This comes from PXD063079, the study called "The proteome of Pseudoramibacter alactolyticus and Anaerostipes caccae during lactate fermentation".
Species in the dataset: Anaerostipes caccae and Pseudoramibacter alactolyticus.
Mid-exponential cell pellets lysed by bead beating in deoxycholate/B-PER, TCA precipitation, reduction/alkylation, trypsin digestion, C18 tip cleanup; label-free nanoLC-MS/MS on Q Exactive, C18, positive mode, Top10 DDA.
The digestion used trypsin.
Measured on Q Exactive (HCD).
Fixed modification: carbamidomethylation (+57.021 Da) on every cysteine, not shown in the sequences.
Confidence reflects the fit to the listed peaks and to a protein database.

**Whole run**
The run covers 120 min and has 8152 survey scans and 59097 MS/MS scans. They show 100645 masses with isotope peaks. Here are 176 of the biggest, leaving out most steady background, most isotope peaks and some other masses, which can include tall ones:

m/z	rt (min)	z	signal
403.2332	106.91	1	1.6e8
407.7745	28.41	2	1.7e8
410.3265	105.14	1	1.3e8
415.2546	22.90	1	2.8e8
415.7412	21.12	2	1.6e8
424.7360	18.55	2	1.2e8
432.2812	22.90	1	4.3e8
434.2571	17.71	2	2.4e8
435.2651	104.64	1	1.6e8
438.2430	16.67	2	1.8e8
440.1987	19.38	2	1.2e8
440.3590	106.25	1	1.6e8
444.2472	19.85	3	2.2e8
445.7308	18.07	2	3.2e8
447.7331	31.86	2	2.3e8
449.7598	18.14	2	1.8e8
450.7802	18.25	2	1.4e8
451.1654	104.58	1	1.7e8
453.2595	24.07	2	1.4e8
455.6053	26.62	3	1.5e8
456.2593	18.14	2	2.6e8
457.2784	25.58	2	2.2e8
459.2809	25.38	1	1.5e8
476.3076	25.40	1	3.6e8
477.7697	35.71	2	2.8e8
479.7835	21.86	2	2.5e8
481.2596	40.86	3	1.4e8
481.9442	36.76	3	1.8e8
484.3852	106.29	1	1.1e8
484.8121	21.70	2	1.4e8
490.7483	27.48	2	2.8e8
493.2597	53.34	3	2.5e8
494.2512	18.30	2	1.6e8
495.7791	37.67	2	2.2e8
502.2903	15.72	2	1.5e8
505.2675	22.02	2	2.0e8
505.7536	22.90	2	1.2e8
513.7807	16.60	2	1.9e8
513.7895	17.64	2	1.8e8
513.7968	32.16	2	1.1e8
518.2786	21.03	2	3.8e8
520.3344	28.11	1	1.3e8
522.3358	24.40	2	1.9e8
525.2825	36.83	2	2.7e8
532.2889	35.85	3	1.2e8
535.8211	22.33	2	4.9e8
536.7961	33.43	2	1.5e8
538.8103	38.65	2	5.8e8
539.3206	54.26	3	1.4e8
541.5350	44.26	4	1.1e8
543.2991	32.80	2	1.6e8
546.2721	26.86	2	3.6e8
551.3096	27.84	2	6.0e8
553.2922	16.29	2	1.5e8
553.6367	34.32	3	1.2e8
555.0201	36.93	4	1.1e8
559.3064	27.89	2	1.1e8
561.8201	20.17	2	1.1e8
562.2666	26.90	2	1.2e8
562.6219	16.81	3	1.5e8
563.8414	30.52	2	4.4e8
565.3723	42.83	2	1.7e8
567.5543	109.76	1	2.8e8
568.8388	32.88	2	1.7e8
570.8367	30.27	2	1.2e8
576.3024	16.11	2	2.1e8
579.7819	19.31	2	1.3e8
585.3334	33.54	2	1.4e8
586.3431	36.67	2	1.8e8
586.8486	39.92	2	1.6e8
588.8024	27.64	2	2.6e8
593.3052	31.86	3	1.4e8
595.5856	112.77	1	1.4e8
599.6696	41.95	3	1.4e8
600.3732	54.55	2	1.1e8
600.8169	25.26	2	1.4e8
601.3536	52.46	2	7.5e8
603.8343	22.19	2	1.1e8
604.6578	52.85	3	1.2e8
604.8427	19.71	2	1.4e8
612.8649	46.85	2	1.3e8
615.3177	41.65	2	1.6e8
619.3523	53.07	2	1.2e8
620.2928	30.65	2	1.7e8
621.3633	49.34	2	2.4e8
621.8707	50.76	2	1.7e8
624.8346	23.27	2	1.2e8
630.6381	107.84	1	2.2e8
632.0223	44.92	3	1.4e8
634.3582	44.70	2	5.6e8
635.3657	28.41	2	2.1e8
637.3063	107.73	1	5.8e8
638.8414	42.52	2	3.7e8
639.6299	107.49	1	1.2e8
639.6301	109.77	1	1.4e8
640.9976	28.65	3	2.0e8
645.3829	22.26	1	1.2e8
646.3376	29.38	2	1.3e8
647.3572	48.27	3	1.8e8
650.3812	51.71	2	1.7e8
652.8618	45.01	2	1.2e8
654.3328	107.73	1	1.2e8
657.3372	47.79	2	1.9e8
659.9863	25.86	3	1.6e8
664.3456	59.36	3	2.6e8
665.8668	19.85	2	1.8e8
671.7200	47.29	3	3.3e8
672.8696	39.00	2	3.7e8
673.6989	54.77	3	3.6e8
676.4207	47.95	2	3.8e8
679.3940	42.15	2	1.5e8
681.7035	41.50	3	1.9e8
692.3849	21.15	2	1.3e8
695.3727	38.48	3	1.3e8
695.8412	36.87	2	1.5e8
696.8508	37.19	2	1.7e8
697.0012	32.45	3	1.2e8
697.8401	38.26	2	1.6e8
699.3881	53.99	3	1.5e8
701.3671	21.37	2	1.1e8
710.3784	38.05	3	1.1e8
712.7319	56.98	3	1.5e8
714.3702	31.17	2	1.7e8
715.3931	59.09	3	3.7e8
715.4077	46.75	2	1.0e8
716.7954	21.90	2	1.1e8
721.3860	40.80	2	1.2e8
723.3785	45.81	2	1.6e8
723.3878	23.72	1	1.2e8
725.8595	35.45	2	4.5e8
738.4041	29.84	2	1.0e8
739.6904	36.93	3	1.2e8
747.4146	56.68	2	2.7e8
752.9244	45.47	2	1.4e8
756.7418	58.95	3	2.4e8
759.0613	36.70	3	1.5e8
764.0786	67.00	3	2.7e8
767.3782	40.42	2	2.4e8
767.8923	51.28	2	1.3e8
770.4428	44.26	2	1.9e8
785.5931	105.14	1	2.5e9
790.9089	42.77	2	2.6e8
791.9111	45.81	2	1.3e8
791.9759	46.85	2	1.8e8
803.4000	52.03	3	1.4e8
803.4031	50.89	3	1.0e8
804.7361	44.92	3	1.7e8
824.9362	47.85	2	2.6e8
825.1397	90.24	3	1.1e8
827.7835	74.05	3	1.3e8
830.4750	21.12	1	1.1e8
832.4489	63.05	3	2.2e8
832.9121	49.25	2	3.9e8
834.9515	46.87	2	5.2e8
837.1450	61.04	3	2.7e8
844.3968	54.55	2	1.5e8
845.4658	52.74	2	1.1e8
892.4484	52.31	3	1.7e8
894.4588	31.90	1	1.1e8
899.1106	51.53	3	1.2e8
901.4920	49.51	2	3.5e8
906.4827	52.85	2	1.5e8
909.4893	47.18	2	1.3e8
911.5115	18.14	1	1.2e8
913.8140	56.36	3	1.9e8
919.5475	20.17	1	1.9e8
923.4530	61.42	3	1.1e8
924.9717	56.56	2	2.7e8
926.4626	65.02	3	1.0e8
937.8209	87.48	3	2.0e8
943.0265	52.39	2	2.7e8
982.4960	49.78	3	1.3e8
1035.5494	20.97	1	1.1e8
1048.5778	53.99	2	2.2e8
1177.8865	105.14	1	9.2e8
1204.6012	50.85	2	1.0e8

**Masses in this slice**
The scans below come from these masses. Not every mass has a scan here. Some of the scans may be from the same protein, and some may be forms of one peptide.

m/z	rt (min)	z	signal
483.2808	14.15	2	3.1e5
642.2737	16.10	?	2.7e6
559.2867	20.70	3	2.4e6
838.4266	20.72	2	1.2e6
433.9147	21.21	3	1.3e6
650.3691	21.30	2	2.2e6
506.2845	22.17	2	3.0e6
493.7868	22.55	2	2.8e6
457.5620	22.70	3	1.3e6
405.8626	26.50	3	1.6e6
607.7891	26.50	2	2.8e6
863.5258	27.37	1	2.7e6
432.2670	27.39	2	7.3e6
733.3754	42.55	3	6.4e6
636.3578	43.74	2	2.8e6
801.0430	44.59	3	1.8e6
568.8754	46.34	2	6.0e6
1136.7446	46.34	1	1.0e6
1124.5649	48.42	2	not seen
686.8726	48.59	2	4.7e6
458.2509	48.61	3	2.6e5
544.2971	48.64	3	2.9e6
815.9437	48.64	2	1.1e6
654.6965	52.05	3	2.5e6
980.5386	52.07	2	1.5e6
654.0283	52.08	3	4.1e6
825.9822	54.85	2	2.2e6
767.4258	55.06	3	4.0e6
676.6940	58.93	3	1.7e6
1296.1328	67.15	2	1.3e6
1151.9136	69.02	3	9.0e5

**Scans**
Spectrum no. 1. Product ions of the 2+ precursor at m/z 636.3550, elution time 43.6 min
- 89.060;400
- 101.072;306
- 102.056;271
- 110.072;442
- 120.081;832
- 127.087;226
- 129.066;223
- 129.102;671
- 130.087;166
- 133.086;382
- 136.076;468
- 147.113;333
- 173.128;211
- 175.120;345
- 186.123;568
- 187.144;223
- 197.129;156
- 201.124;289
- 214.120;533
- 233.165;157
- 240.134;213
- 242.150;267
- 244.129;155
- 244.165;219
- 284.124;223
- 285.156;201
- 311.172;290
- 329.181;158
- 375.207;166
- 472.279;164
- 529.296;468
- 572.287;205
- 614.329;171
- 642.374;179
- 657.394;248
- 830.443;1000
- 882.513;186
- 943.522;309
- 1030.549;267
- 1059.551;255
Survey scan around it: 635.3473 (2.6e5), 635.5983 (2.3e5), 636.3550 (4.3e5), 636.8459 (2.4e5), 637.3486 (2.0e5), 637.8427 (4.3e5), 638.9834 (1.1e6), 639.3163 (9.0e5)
Explained peaks: 147.113 (y1 +K), 472.279 (y4 +PEV), 529.296 (y5 +G), 642.374 (y6 +L), 830.443 (y8 +GM), 943.522 (y9 +L), 1030.549 (y10 +S), 129.066 (b2 +GA), 242.150 (b3 +L), 329.181 (b4 +S), 129.102 (y1-H2O), 130.087 (y1-NH3), 311.172 (b4-H2O), 101.072 (a2), 284.124 (GPE internal), 102.056 (imm E)
First choice: GALSLGMLGPEVK
ID confidence: very high, 99%
Source protein: DUF2148 domain-containing protein (ANACAC_00048, B0M921, Anaerostipes caccae)

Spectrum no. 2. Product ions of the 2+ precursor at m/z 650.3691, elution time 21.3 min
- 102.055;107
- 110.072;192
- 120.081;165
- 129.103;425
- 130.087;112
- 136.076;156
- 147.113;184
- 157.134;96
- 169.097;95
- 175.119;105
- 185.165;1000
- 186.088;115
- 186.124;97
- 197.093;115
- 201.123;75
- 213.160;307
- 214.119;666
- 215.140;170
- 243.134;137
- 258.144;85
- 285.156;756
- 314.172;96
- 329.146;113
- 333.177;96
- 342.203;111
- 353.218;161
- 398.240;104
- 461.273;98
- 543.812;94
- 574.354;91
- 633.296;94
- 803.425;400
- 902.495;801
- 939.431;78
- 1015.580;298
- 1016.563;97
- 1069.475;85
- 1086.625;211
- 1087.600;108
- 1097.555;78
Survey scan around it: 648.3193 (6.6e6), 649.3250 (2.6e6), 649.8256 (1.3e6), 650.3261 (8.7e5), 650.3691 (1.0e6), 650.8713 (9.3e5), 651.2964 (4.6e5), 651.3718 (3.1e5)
Explained peaks: 147.113 (y1 +K), 333.177 (y3 +GE), 461.273 (y4 +K), 574.354 (y5 +L), 803.425 (y7 +ND), 902.495 (y8 +V), 1015.580 (y9 +I), 1086.625 (y10 +A), 543.812 (y10 2+), 214.119 (b2 +VN), 285.156 (b3 +A), 398.240 (b4 +I), 129.103 (y1-H2O), 130.087 (y1-NH3), 258.144 (y2-H2O), 197.093 (b2-NH3), 186.124 (a2), 185.165 (IV-CO internal), 186.088 (NA internal), 213.160 (IV internal), 329.146 (VND internal), 102.055 (imm E)
First choice: VNAIVNDLKGEK
ID confidence: very high, 99%
Source protein: Transcription termination/antitermination protein NusA (nusA, B0MD27, Anaerostipes caccae)

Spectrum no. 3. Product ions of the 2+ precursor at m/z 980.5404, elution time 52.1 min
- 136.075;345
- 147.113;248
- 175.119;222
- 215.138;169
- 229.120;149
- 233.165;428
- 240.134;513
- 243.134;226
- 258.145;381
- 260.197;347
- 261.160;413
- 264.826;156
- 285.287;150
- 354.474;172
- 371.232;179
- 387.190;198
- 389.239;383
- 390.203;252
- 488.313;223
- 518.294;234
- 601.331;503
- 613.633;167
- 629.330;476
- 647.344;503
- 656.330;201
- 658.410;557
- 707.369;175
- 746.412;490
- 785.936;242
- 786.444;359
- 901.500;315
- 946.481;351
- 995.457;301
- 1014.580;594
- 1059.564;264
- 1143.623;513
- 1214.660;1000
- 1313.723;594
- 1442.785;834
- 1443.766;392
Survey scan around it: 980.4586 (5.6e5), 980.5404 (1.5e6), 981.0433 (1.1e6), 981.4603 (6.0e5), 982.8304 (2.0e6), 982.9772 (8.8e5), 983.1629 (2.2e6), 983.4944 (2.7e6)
Explained peaks: 147.113 (y1 +K), 260.197 (y2 +I), 389.239 (y3 +E), 488.313 (y4 +V), 658.410 (y6 +GI), 901.500 (y8 +QD), 1014.580 (y9 +I), 1143.623 (y10 +E), 1214.660 (y11 +A), 1313.723 (y12 +V), 1442.785 (y13 +E), 785.936 (y14 2+ +K), 261.160 (b2 +LF), 390.203 (b3 +E), 518.294 (b4 +K), 647.344 (b5 +E), 746.412 (b6 +V), 946.481 (b8 +AE), 1059.564 (b9 +I), 371.232 (y3-H2O), 629.330 (b5-H2O), 233.165 (a2), 215.138 (EI-CO internal), 229.120 (EV internal), 240.134 (EK-H2O internal), 243.134 (EI internal), 258.145 (EK internal), 786.444 (y14 2+ iso1)
First choice: LFEKEVAEIQDGIVEIK
ID confidence: very high, 99%
Source protein: Transcription termination/antitermination protein NusA (nusA, B0MD27, Anaerostipes caccae)

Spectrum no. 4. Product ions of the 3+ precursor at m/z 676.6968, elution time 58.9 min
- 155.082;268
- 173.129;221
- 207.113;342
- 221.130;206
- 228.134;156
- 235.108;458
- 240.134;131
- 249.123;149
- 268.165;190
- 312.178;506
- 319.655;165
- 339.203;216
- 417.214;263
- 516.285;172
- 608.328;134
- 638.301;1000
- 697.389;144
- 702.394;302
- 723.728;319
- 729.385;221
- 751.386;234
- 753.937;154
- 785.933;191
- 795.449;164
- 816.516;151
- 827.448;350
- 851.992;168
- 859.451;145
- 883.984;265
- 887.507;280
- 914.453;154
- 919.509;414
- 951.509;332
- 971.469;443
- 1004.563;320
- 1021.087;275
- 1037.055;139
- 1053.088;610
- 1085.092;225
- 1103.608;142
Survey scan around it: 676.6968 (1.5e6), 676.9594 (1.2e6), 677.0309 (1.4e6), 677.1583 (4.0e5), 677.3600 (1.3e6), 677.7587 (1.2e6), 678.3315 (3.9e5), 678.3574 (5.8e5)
Explained peaks: 312.178 (y2 +HR), 638.301 (y6), 319.655 (y6 2+), 751.386 (y7 +L), 914.453 (y8 +Y), 971.469 (y9 +G), 240.134 (b3-H2O), 268.165 (LPG internal)
First choice: GTVQAILFNLGYLPGGDHR
ID confidence: high, 90%
Source protein: rRNA methylase (ANACAC_01151, B0MC60, Anaerostipes caccae)

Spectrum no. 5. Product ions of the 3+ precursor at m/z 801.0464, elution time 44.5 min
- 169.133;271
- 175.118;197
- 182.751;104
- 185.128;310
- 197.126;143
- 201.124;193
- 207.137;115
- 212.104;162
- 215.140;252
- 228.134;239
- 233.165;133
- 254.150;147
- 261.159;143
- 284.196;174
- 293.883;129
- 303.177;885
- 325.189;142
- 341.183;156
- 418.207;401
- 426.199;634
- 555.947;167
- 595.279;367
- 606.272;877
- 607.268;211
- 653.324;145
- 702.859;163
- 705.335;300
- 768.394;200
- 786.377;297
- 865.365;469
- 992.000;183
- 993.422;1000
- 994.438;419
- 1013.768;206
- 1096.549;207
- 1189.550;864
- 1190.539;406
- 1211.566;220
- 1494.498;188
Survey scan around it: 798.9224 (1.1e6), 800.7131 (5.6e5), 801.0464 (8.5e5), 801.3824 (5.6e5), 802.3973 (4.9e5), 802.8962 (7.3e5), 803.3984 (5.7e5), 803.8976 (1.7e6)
Explained peaks: 175.118 (y1 +R), 303.177 (y3 +GA), 418.207 (y4 +N[+0.9840]), 606.272 (y6 +GM), 705.335 (y7 +V), 865.365 (y8 +C), 993.422 (y10 +GA), 1189.550 (y12 +PV), 595.279 (y12 2+), 185.128 (b2 +LA), 284.196 (b3 +V), 786.377 (b7), 1096.549 (b10 +PNV), 1211.566 (b11 +D), 169.133 (PV-CO internal), 197.126 (PV internal), 212.104 (PN internal), 228.134 (VGA internal), 254.150 (PVG internal), 325.189 (PVGA internal), 426.199 (DPNV internal)
First choice: LAVWSNDPNVDPVGACVGMN[+0.9840]GAR selected as M+1
ID confidence: moderate, 70%
Alternatives: another sequence or form, very low, 30%
Source protein: Transcription termination/antitermination protein NusA (nusA, B0MD27, Anaerostipes caccae), if the peptide is right

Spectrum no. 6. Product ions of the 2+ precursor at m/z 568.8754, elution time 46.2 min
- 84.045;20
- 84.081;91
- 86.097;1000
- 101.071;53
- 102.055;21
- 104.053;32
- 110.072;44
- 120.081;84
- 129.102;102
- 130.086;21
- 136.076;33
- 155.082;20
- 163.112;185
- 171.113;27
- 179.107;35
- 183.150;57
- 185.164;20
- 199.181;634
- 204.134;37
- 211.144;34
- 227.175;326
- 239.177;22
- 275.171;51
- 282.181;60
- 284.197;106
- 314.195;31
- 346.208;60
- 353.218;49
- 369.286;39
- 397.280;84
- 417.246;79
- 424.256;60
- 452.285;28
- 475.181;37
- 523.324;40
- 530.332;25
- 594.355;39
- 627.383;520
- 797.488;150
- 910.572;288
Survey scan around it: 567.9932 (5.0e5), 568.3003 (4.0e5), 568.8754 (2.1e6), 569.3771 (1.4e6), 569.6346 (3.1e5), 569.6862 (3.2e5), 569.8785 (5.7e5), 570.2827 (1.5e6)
Explained peaks: 204.134 (y2 +GK), 275.171 (y3 +A), 346.208 (y4 +A), 417.246 (y5 +A), 530.332 (y6 +L), 627.383 (y7 +P), 314.195 (y7 2+), 797.488 (y9 +GI), 910.572 (y10 +L), 227.175 (b2 +II), 397.280 (b4 +LG), 129.102 (y1-H2O), 130.086 (y1-NH3), 199.181 (a2), 369.286 (a4), 171.113 (LG internal), 183.150 (IP-CO internal), 211.144 (IP internal), 282.181 (PLA internal), 284.197 (ILG internal), 353.218 (PLAA internal), 424.256 (PLAAA internal), 84.081 (imm K-NH3), 86.097 (imm L/I)
First choice: IILGIPLAAAGK
ID confidence: very high, 99%
Source protein: DUF2148 domain-containing protein (ANACAC_00048, B0M921, Anaerostipes caccae)

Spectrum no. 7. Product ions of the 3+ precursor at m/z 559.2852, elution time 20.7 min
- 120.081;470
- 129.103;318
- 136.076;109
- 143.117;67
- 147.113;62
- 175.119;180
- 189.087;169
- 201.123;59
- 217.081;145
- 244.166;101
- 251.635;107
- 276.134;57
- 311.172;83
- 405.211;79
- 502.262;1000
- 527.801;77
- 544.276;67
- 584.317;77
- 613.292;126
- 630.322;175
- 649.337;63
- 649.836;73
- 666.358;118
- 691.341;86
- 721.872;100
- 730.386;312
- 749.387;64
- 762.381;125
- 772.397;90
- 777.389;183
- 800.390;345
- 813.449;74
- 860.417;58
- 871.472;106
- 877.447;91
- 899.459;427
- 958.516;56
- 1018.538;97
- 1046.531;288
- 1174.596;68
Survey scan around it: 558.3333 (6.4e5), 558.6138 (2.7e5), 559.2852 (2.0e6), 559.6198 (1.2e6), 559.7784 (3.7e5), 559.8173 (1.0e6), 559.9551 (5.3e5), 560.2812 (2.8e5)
Explained peaks: 175.119 (y1 +R), 405.211 (y3 +TE), 502.262 (y4 +P), 251.635 (y4 2+), 630.322 (y5 +Q), 777.389 (y6 +F), 666.358 (y11 2+), 730.386 (y12 2+ +Q), 217.081 (b2 +SE), 800.390 (b7), 899.459 (b8 +V), 1046.531 (b9 +F), 1174.596 (b10 +Q), 613.292 (y5-NH3), 721.872 (y12-NH3 2+), 189.087 (a2), 772.397 (a7), 1018.538 (a9), 276.134 (FQ internal), 120.081 (imm F)
First choice: SEQIRGEVFQPTER
ID confidence: very high, 99%
Source protein: Transcription termination/antitermination protein NusA (nusA, B0MD27, Anaerostipes caccae)

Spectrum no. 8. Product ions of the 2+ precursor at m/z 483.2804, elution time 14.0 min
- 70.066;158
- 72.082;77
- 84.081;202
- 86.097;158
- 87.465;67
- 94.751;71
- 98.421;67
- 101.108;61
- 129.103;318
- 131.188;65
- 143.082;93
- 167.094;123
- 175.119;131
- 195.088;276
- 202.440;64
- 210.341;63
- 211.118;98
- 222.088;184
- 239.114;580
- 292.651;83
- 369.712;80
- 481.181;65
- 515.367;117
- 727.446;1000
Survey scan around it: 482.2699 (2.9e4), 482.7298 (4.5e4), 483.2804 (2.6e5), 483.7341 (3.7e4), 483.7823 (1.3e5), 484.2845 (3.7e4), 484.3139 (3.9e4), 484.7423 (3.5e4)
Explained peaks: 175.119 (y1 +R), 515.367 (y4 +LVK), 727.446 (y6 +PD), 239.114 (b2 +TH), 211.118 (a2), 70.066 (imm P), 72.082 (imm V), 84.081 (imm K-NH3), 86.097 (imm L/I), 101.108 (imm K)
First choice: THPDLVKR
ID confidence: high, 90%
Source protein: Transcription termination/antitermination protein NusA (nusA, B0MD27, Anaerostipes caccae)

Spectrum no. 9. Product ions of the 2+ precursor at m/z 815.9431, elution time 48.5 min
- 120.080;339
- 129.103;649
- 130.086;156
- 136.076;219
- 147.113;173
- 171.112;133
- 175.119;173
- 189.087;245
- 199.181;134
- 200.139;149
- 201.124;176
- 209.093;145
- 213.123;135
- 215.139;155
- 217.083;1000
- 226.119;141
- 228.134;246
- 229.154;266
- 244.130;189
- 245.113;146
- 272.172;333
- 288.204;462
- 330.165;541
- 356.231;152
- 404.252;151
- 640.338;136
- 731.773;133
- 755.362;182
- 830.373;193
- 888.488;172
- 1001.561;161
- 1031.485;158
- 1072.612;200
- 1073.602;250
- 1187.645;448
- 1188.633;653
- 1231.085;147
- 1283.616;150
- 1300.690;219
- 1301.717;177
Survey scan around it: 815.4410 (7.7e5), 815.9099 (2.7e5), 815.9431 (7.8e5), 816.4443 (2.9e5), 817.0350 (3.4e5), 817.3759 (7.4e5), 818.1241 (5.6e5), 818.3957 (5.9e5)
Explained peaks: 147.113 (y1 +K), 404.252 (y3 +KE), 888.488 (y7), 1001.561 (y8 +L), 1072.612 (y9 +A), 1187.645 (y10 +D), 1300.690 (y11 +I), 217.083 (b2 +SE), 330.165 (b3 +L), 129.103 (y1-H2O), 130.086 (y1-NH3), 189.087 (a2)
First choice: SELIDALNQLEKEK selected as M+1
ID confidence: very high, 99%
Source protein: Transcription termination/antitermination protein NusA (nusA, B0MD27, Anaerostipes caccae)

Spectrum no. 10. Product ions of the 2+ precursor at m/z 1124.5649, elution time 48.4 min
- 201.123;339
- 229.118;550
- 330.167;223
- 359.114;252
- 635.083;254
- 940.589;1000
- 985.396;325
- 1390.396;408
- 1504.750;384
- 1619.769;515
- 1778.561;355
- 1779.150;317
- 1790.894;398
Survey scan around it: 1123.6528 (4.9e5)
Explained peaks: 940.589 (y9), 1790.894 (y17), 229.118 (b2 +EV), 201.123 (a2), 330.167 (VET internal)
First choice: EVVETADGEDFDPALQISLAK selected as M+1
ID confidence: low, 60%
Alternatives: another sequence or form, low, 40%
Source protein: Transcription termination/antitermination protein NusA (nusA, B0MD27, Anaerostipes caccae), if the peptide is right

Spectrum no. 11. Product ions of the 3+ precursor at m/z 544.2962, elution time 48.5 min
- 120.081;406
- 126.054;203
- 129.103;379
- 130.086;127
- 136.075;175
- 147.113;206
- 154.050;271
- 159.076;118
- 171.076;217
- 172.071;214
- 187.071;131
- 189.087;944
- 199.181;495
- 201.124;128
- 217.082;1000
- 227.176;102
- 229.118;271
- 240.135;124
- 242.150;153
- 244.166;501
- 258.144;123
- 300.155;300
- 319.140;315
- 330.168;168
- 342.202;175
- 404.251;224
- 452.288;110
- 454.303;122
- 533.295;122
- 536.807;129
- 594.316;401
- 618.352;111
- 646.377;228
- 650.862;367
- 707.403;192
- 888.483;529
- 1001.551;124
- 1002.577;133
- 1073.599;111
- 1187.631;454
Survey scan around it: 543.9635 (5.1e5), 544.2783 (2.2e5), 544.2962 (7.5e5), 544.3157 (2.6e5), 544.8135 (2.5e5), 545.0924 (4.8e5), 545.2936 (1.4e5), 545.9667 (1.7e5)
Explained peaks: 147.113 (y1 +K), 404.251 (y3 +KE), 533.295 (y4 +E), 646.377 (y5 +L), 888.483 (y7 +NQ), 1001.551 (y8 +L), 536.807 (y9 2+ +A), 1187.631 (y10 +D), 594.316 (y10 2+), 650.862 (y11 2+ +I), 707.403 (y12 2+ +L), 217.082 (b2 +SE), 330.168 (b3 +L), 129.103 (y1-H2O), 130.086 (y1-NH3), 258.144 (y2-H2O), 189.087 (a2), 159.076 (DA-CO internal), 187.071 (DA internal), 199.181 (LI-CO internal), 201.124 (ID-CO internal), 227.176 (LI internal), 229.118 (ID internal), 242.150 (QL internal), 300.155 (IDA internal), 342.202 (LID internal)
First choice: SELIDALNQLEKEK selected as M+1
ID confidence: very high, 99%
Source protein: Transcription termination/antitermination protein NusA (nusA, B0MD27, Anaerostipes caccae)

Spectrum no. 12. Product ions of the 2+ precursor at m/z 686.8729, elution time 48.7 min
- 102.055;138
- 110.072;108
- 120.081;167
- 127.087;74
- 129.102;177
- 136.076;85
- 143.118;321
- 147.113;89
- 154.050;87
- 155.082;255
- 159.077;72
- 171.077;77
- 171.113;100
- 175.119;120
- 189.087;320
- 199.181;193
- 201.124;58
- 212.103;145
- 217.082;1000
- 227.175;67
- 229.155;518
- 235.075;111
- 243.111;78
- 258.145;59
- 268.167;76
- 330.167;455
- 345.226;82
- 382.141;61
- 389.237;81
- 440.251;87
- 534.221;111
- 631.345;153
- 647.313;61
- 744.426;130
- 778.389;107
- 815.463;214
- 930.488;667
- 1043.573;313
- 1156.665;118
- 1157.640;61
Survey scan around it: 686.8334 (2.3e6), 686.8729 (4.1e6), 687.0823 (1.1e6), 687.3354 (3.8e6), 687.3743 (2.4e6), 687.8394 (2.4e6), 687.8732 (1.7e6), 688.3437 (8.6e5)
Explained peaks: 147.113 (y1 +K), 389.237 (y3 +LE), 631.345 (y5 +NQ), 744.426 (y6 +L), 815.463 (y7 +A), 930.488 (y8 +D), 1043.573 (y9 +I), 1156.665 (y10 +L), 217.082 (b2 +SE), 330.167 (b3 +L), 129.102 (y1-H2O), 258.145 (y2-H2O), 189.087 (a2), 199.181 (LI-CO internal), 227.175 (LI internal), 243.111 (NQ internal), 102.055 (imm E)
First choice: SELIDALNQLEK
ID confidence: very high, 99%
Source protein: Transcription termination/antitermination protein NusA (nusA, B0MD27, Anaerostipes caccae)

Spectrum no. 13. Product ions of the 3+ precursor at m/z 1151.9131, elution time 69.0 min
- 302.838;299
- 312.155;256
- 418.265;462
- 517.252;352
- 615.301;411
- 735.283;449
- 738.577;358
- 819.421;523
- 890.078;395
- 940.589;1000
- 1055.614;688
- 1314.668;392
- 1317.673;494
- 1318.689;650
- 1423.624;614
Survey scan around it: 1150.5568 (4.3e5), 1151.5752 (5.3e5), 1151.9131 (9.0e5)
Explained peaks: 418.265 (y4), 940.589 (y9), 1055.614 (y10 +D), 615.301 (b6)
First choice: ETGDIVVYAEKEVVETADGEDFDPALQISLAK selected as M+2
ID confidence: low, 60%
Alternatives: another sequence or form, low, 40%
Source protein: Transcription termination/antitermination protein NusA (nusA, B0MD27, Anaerostipes caccae), if the peptide is right

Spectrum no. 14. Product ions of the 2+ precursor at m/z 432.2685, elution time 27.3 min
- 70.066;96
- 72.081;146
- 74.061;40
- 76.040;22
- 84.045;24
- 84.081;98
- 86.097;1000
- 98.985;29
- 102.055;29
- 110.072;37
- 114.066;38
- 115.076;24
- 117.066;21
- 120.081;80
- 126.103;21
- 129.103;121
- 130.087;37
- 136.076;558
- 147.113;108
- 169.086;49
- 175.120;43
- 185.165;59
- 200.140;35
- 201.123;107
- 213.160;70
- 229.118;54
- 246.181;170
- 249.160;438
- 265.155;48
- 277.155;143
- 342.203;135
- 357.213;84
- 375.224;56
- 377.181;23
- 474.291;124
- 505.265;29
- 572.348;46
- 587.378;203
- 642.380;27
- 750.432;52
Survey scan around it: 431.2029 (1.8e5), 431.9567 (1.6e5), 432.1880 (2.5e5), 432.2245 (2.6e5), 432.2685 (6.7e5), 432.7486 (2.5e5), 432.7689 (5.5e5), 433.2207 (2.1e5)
Explained peaks: 147.113 (y1 +K), 246.181 (y2 +V), 375.224 (y3 +E), 474.291 (y4 +V), 587.378 (y5 +I), 277.155 (b2 +LY), 129.103 (y1-H2O), 130.087 (y1-NH3), 357.213 (y3-H2O), 249.160 (a2), 185.165 (IV-CO internal), 201.123 (VE-CO internal), 213.160 (IV internal), 229.118 (VE internal), 342.203 (IVE internal), 505.265 (YIVE internal), 72.081 (imm V), 84.045 (imm E-H2O), 84.081 (imm K-NH3), 86.097 (imm L/I), 102.055 (imm E), 136.076 (imm Y)
First choice: LYIVEVK
ID confidence: very high, 99%
Source protein: Transcription termination/antitermination protein NusA (nusA, B0MD27, Anaerostipes caccae)

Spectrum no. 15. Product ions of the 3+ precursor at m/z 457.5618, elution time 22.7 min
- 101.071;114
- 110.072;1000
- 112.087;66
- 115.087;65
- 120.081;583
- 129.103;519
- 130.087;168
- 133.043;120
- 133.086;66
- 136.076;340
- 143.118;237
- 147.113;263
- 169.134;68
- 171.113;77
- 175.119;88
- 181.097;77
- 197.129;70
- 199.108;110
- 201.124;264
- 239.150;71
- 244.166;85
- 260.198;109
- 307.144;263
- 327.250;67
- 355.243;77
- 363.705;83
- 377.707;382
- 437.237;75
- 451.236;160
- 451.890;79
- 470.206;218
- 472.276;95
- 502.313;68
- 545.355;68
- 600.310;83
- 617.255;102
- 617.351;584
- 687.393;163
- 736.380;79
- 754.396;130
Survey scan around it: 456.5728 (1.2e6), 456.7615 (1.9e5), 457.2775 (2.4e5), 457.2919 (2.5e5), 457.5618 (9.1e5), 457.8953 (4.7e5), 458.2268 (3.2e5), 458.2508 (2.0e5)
Explained peaks: 147.113 (y1 +K), 307.144 (y2 +C), 470.206 (y3 +Y), 355.243 (b3 +RVV), 502.313 (b4 +F), 617.351 (b5 +D), 754.396 (b6 +H), 377.707 (b6 2+), 451.236 (b7 2+ +F), 129.103 (y1-H2O), 130.087 (y1-NH3), 239.150 (b2-NH3), 120.081 (b2-NH3 2+), 600.310 (b5-NH3), 736.380 (b6-H2O), 327.250 (a3), 451.890 (precursor-NH3 3+), 110.072 (imm H), 112.087 (imm R-NH3), 133.043 (imm C(cam)), 136.076 (imm Y)
First choice: RVVFDHFYCK
ID confidence: very high, 99%
Source protein: Transcription termination/antitermination protein NusA (nusA, B0MD27, Anaerostipes caccae)

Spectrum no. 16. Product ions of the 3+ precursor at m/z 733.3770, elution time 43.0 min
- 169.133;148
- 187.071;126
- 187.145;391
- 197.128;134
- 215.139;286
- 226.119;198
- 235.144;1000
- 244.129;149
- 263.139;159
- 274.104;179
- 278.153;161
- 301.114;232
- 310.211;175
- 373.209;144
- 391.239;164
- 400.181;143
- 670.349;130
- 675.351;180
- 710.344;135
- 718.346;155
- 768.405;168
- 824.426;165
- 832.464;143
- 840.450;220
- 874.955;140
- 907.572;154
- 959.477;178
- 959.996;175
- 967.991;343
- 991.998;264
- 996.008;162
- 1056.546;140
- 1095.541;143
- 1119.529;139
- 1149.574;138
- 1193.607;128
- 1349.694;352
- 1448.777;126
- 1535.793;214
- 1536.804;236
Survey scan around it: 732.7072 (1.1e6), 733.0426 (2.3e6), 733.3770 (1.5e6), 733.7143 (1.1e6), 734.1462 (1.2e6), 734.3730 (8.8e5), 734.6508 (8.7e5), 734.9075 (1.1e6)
Explained peaks: 278.153 (y2 +MK), 391.239 (y3 +L), 1149.574 (y10), 1349.694 (y12 +SL), 675.351 (y12 2+), 1448.777 (y13 +V), 1535.793 (y14 +S), 768.405 (y14 2+), 874.955 (y16 2+ +NV), 967.991 (y18 2+ +GE), 263.139 (b2 +YV), 959.477 (y18-NH3 2+), 235.144 (a2), 187.071 (GE internal), 244.129 (DK internal), 301.114 (GEN internal), 373.209 (VSVS internal), 400.181 (VGEN internal), 1536.804 (y14 iso1)
First choice: YVGENVSVSLDDKTDALLMK selected as M+1
ID confidence: high, 90%
Source protein: Transcription termination/antitermination protein NusA (nusA, B0MD27, Anaerostipes caccae)

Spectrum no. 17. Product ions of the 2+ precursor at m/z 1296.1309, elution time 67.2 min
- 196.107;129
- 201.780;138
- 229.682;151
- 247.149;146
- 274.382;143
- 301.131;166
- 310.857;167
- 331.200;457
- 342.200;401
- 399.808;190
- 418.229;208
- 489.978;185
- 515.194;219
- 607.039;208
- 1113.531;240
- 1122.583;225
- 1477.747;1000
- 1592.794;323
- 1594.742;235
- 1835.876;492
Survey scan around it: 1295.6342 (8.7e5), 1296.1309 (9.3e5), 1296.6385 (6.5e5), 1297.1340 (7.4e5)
Explained peaks: 331.200 (y3 +PSK), 418.229 (y4 +S), 1477.747 (y13), 1592.794 (y14 +D), 1835.876 (y16 +NE), 342.200 (b3 +IDI), 1113.531 (b9), 301.131 (NW internal)
First choice: IDIINWNEDPCVYIENALSPSK selected as M+1
ID confidence: high, 90%
Source protein: Transcription termination/antitermination protein NusA (nusA, B0MD27, Anaerostipes caccae)

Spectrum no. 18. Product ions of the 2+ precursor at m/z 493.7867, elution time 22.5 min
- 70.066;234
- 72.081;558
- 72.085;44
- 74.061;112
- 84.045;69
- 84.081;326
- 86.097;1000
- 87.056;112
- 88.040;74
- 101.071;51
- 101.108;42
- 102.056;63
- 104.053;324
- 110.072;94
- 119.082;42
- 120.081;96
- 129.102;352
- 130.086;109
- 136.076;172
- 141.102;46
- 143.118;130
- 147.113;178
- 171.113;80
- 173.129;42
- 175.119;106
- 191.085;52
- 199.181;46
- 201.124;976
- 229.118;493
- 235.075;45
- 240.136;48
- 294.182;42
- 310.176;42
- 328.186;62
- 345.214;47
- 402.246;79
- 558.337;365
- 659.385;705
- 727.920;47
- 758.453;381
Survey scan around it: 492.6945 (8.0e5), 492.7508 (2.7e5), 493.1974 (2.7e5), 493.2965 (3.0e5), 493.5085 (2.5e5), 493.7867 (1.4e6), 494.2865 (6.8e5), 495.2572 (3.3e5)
Explained peaks: 175.119 (y1 +R), 402.246 (y3 +VQ), 558.337 (y5 +GV), 659.385 (y6 +T), 758.453 (y7 +V), 229.118 (b2 +DI), 328.186 (b3 +V), 310.176 (b3-H2O), 88.040 (a1), 201.124 (a2), 72.081 (imm V), 74.061 (imm T), 84.045 (imm Q-NH3), 86.097 (imm L/I), 101.071 (imm Q)
First choice: DIVTGVVQR
ID confidence: very high, 99%
Source protein: Transcription termination/antitermination protein NusA (nusA, B0MD27, Anaerostipes caccae)

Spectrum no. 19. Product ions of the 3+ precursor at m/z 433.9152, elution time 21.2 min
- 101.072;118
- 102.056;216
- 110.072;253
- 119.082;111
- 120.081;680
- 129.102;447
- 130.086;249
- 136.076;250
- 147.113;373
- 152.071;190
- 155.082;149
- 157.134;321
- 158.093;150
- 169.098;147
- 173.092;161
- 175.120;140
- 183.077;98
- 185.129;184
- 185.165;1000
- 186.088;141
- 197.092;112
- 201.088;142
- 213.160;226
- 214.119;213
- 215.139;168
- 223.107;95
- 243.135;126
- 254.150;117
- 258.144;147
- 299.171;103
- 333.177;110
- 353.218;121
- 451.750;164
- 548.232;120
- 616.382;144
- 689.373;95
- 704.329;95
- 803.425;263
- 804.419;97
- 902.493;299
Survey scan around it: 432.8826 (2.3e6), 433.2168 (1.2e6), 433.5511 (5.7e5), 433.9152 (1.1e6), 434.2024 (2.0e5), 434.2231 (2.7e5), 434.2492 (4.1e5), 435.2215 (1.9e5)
The same neutral mass as scan 2, at another charge and at about the same time. Recurring here: scan 2's b2, y1, y3, y7 and y8.
Explained peaks: 147.113 (y1 +K), 333.177 (y3 +GE), 803.425 (y7), 902.493 (y8 +V), 451.750 (y8 2+), 214.119 (b2 +VN), 129.102 (y1-H2O), 130.086 (y1-NH3), 258.144 (y2-H2O), 197.092 (b2-NH3), 299.171 (NAI internal), 102.056 (imm E)
First choice: VNAIVNDLKGEK
ID confidence: very high, 99%
Source protein: Transcription termination/antitermination protein NusA (nusA, B0MD27, Anaerostipes caccae)

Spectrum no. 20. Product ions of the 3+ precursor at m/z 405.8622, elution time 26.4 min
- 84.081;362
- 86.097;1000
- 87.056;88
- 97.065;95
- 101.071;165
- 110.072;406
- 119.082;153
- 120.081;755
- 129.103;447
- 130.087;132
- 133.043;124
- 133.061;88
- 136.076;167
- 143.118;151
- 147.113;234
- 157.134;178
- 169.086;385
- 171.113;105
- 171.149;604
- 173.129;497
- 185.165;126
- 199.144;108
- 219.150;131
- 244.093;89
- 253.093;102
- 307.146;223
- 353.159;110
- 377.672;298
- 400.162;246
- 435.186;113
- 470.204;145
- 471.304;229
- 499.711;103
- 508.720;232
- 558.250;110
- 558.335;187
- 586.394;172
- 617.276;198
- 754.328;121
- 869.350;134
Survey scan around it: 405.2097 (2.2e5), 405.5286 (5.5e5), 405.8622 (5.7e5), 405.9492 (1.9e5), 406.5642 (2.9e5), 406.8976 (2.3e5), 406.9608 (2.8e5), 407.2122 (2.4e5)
Explained peaks: 147.113 (y1 +K), 307.146 (y2 +C), 470.204 (y3 +Y), 617.276 (y4 +F), 754.328 (y5 +H), 377.672 (y5 2+), 435.186 (y6 2+ +D), 508.720 (y7 2+ +F), 558.250 (y8 2+ +V), 199.144 (b2 +VV), 129.103 (y1-H2O), 130.087 (y1-NH3), 499.711 (y7-H2O 2+), 171.149 (a2), 253.093 (DH internal), 400.162 (FDH internal), 84.081 (imm K-NH3), 110.072 (imm H), 120.081 (imm F), 133.043 (imm C(cam)), 136.076 (imm Y)
First choice: VVFDHFYCK selected as M+1
ID confidence: very high, 99%
Source protein: Transcription termination/antitermination protein NusA (nusA, B0MD27, Anaerostipes caccae)

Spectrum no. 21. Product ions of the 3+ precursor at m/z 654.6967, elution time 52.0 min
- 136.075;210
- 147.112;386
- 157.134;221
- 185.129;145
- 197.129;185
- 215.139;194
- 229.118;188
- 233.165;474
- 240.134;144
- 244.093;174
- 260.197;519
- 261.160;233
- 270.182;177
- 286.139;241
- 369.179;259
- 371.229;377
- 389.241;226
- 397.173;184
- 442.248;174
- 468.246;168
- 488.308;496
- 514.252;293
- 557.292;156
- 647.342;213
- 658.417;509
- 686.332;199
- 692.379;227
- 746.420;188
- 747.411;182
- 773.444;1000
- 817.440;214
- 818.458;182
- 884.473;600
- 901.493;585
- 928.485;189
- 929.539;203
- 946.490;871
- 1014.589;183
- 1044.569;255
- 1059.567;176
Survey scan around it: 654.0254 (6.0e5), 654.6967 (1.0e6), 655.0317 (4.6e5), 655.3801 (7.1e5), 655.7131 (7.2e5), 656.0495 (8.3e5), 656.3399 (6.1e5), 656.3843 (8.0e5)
Explained peaks: 147.112 (y1 +K), 260.197 (y2 +I), 389.241 (y3 +E), 488.308 (y4 +V), 658.417 (y6 +GI), 773.444 (y7 +D), 901.493 (y8 +Q), 1014.589 (y9 +I), 261.160 (b2 +LF), 647.342 (b5 +EKE), 746.420 (b6 +V), 817.440 (b7 +A), 946.490 (b8 +E), 1059.567 (b9 +I), 371.229 (y3-H2O), 884.473 (y8-NH3), 442.248 (y8-H2O 2+), 928.485 (b8-H2O), 233.165 (a2), 229.118 (EV internal), 244.093 (QD internal), 270.182 (GIV internal), 286.139 (DGI internal)
First choice: LFEKEVAEIQDGIVEIK selected as M+2
ID confidence: very high, 99%
Source protein: Transcription termination/antitermination protein NusA (nusA, B0MD27, Anaerostipes caccae)

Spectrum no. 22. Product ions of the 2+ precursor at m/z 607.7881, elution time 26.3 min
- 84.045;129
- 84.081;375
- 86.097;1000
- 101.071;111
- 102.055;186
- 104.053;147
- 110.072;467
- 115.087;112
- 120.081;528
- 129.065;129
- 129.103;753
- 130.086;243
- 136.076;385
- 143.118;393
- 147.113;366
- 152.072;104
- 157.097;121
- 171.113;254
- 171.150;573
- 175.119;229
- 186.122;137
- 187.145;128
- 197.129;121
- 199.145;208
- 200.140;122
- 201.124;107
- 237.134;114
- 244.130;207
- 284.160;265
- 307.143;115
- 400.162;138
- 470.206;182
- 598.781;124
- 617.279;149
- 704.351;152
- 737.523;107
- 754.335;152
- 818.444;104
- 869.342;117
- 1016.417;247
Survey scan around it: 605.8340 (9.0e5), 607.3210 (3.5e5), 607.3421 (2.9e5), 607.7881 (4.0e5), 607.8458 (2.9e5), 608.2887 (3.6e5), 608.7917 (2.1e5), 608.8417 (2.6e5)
Compared with scan 15, this peptide measures about 156.10 Da lighter. The peaks in common include that scan's y1, y2 and y3. Moved by the same mass: that scan's b3 to 199.145 (b2 here).
Explained peaks: 147.113 (y1 +K), 307.143 (y2 +C), 470.206 (y3 +Y), 617.279 (y4 +F), 754.335 (y5 +H), 1016.417 (y7 +FD), 199.145 (b2 +VV), 129.103 (y1-H2O), 130.086 (y1-NH3), 171.150 (a2), 598.781 (precursor-H2O 2+), 400.162 (FDH internal), 84.081 (imm K-NH3), 110.072 (imm H), 120.081 (imm F), 136.076 (imm Y)
First choice: VVFDHFYCK
ID confidence: very high, 99%
Source protein: Transcription termination/antitermination protein NusA (nusA, B0MD27, Anaerostipes caccae)

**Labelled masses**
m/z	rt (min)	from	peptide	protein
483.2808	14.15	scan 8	THPDLVKR	nusA
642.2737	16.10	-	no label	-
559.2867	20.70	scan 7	SEQIRGEVFQPTER	nusA
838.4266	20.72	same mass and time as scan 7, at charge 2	SEQIRGEVFQPTER	nusA
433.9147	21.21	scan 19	VNAIVNDLKGEK	nusA
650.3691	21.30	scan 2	VNAIVNDLKGEK	nusA
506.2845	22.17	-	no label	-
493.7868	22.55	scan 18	DIVTGVVQR	nusA
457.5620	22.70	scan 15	RVVFDHFYCK	nusA
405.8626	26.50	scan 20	VVFDHFYCK selected as M+1	nusA
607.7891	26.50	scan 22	VVFDHFYCK	nusA
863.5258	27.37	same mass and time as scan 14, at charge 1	LYIVEVK	nusA
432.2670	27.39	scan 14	LYIVEVK	nusA
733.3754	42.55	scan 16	YVGENVSVSLDDKTDALLMK selected as M+1	nusA
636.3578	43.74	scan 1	GALSLGMLGPEVK	DUF2148 domain-containing protein (B0M921)
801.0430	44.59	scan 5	LAVWSNDPNVDPVGACVGMN[+0.9840]GAR selected as M+1 (uncertain)	nusA, if the peptide is right
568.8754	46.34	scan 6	IILGIPLAAAGK	DUF2148 domain-containing protein (B0M921)
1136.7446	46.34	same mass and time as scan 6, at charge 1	IILGIPLAAAGK	DUF2148 domain-containing protein (B0M921)
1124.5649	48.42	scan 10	EVVETADGEDFDPALQISLAK selected as M+1 (uncertain)	nusA, if the peptide is right
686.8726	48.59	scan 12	SELIDALNQLEK	nusA
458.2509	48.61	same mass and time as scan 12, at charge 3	SELIDALNQLEK	nusA
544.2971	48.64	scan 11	SELIDALNQLEKEK selected as M+1	nusA
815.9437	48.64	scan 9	SELIDALNQLEKEK selected as M+1	nusA
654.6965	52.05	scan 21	LFEKEVAEIQDGIVEIK selected as M+2	nusA
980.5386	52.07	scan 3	LFEKEVAEIQDGIVEIK	nusA
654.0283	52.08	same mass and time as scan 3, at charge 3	LFEKEVAEIQDGIVEIK	nusA
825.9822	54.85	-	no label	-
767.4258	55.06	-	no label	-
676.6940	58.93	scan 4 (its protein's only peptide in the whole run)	GTVQAILFNLGYLPGGDHR	rRNA methylase (B0MC60) (rests on one peptide)
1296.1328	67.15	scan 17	IDIINWNEDPCVYIENALSPSK selected as M+1	nusA
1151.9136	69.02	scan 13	ETGDIVVYAEKEVVETADGEDFDPALQISLAK selected as M+2 (uncertain)	nusA, if the peptide is right

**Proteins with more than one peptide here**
- Scans 1 and 6: 2 peptides of DUF2148 domain-containing protein (ANACAC_00048, B0M921, Anaerostipes caccae). These scans cover residues 146-170 of its 177 residues.
- Scans 2, 3, 7, 8, 9, 11, 12, 14, 15, 16, 17, 18, 19, 20, 21 and 22: 12 peptides of Transcription termination/antitermination protein NusA (nusA, B0MD27, Anaerostipes caccae). These scans cover residues 2-15, 127-136, 139-181, 184-190, 203-227 and 262-295 of its 391 residues. Scans 5, 10 and 13 may belong here too.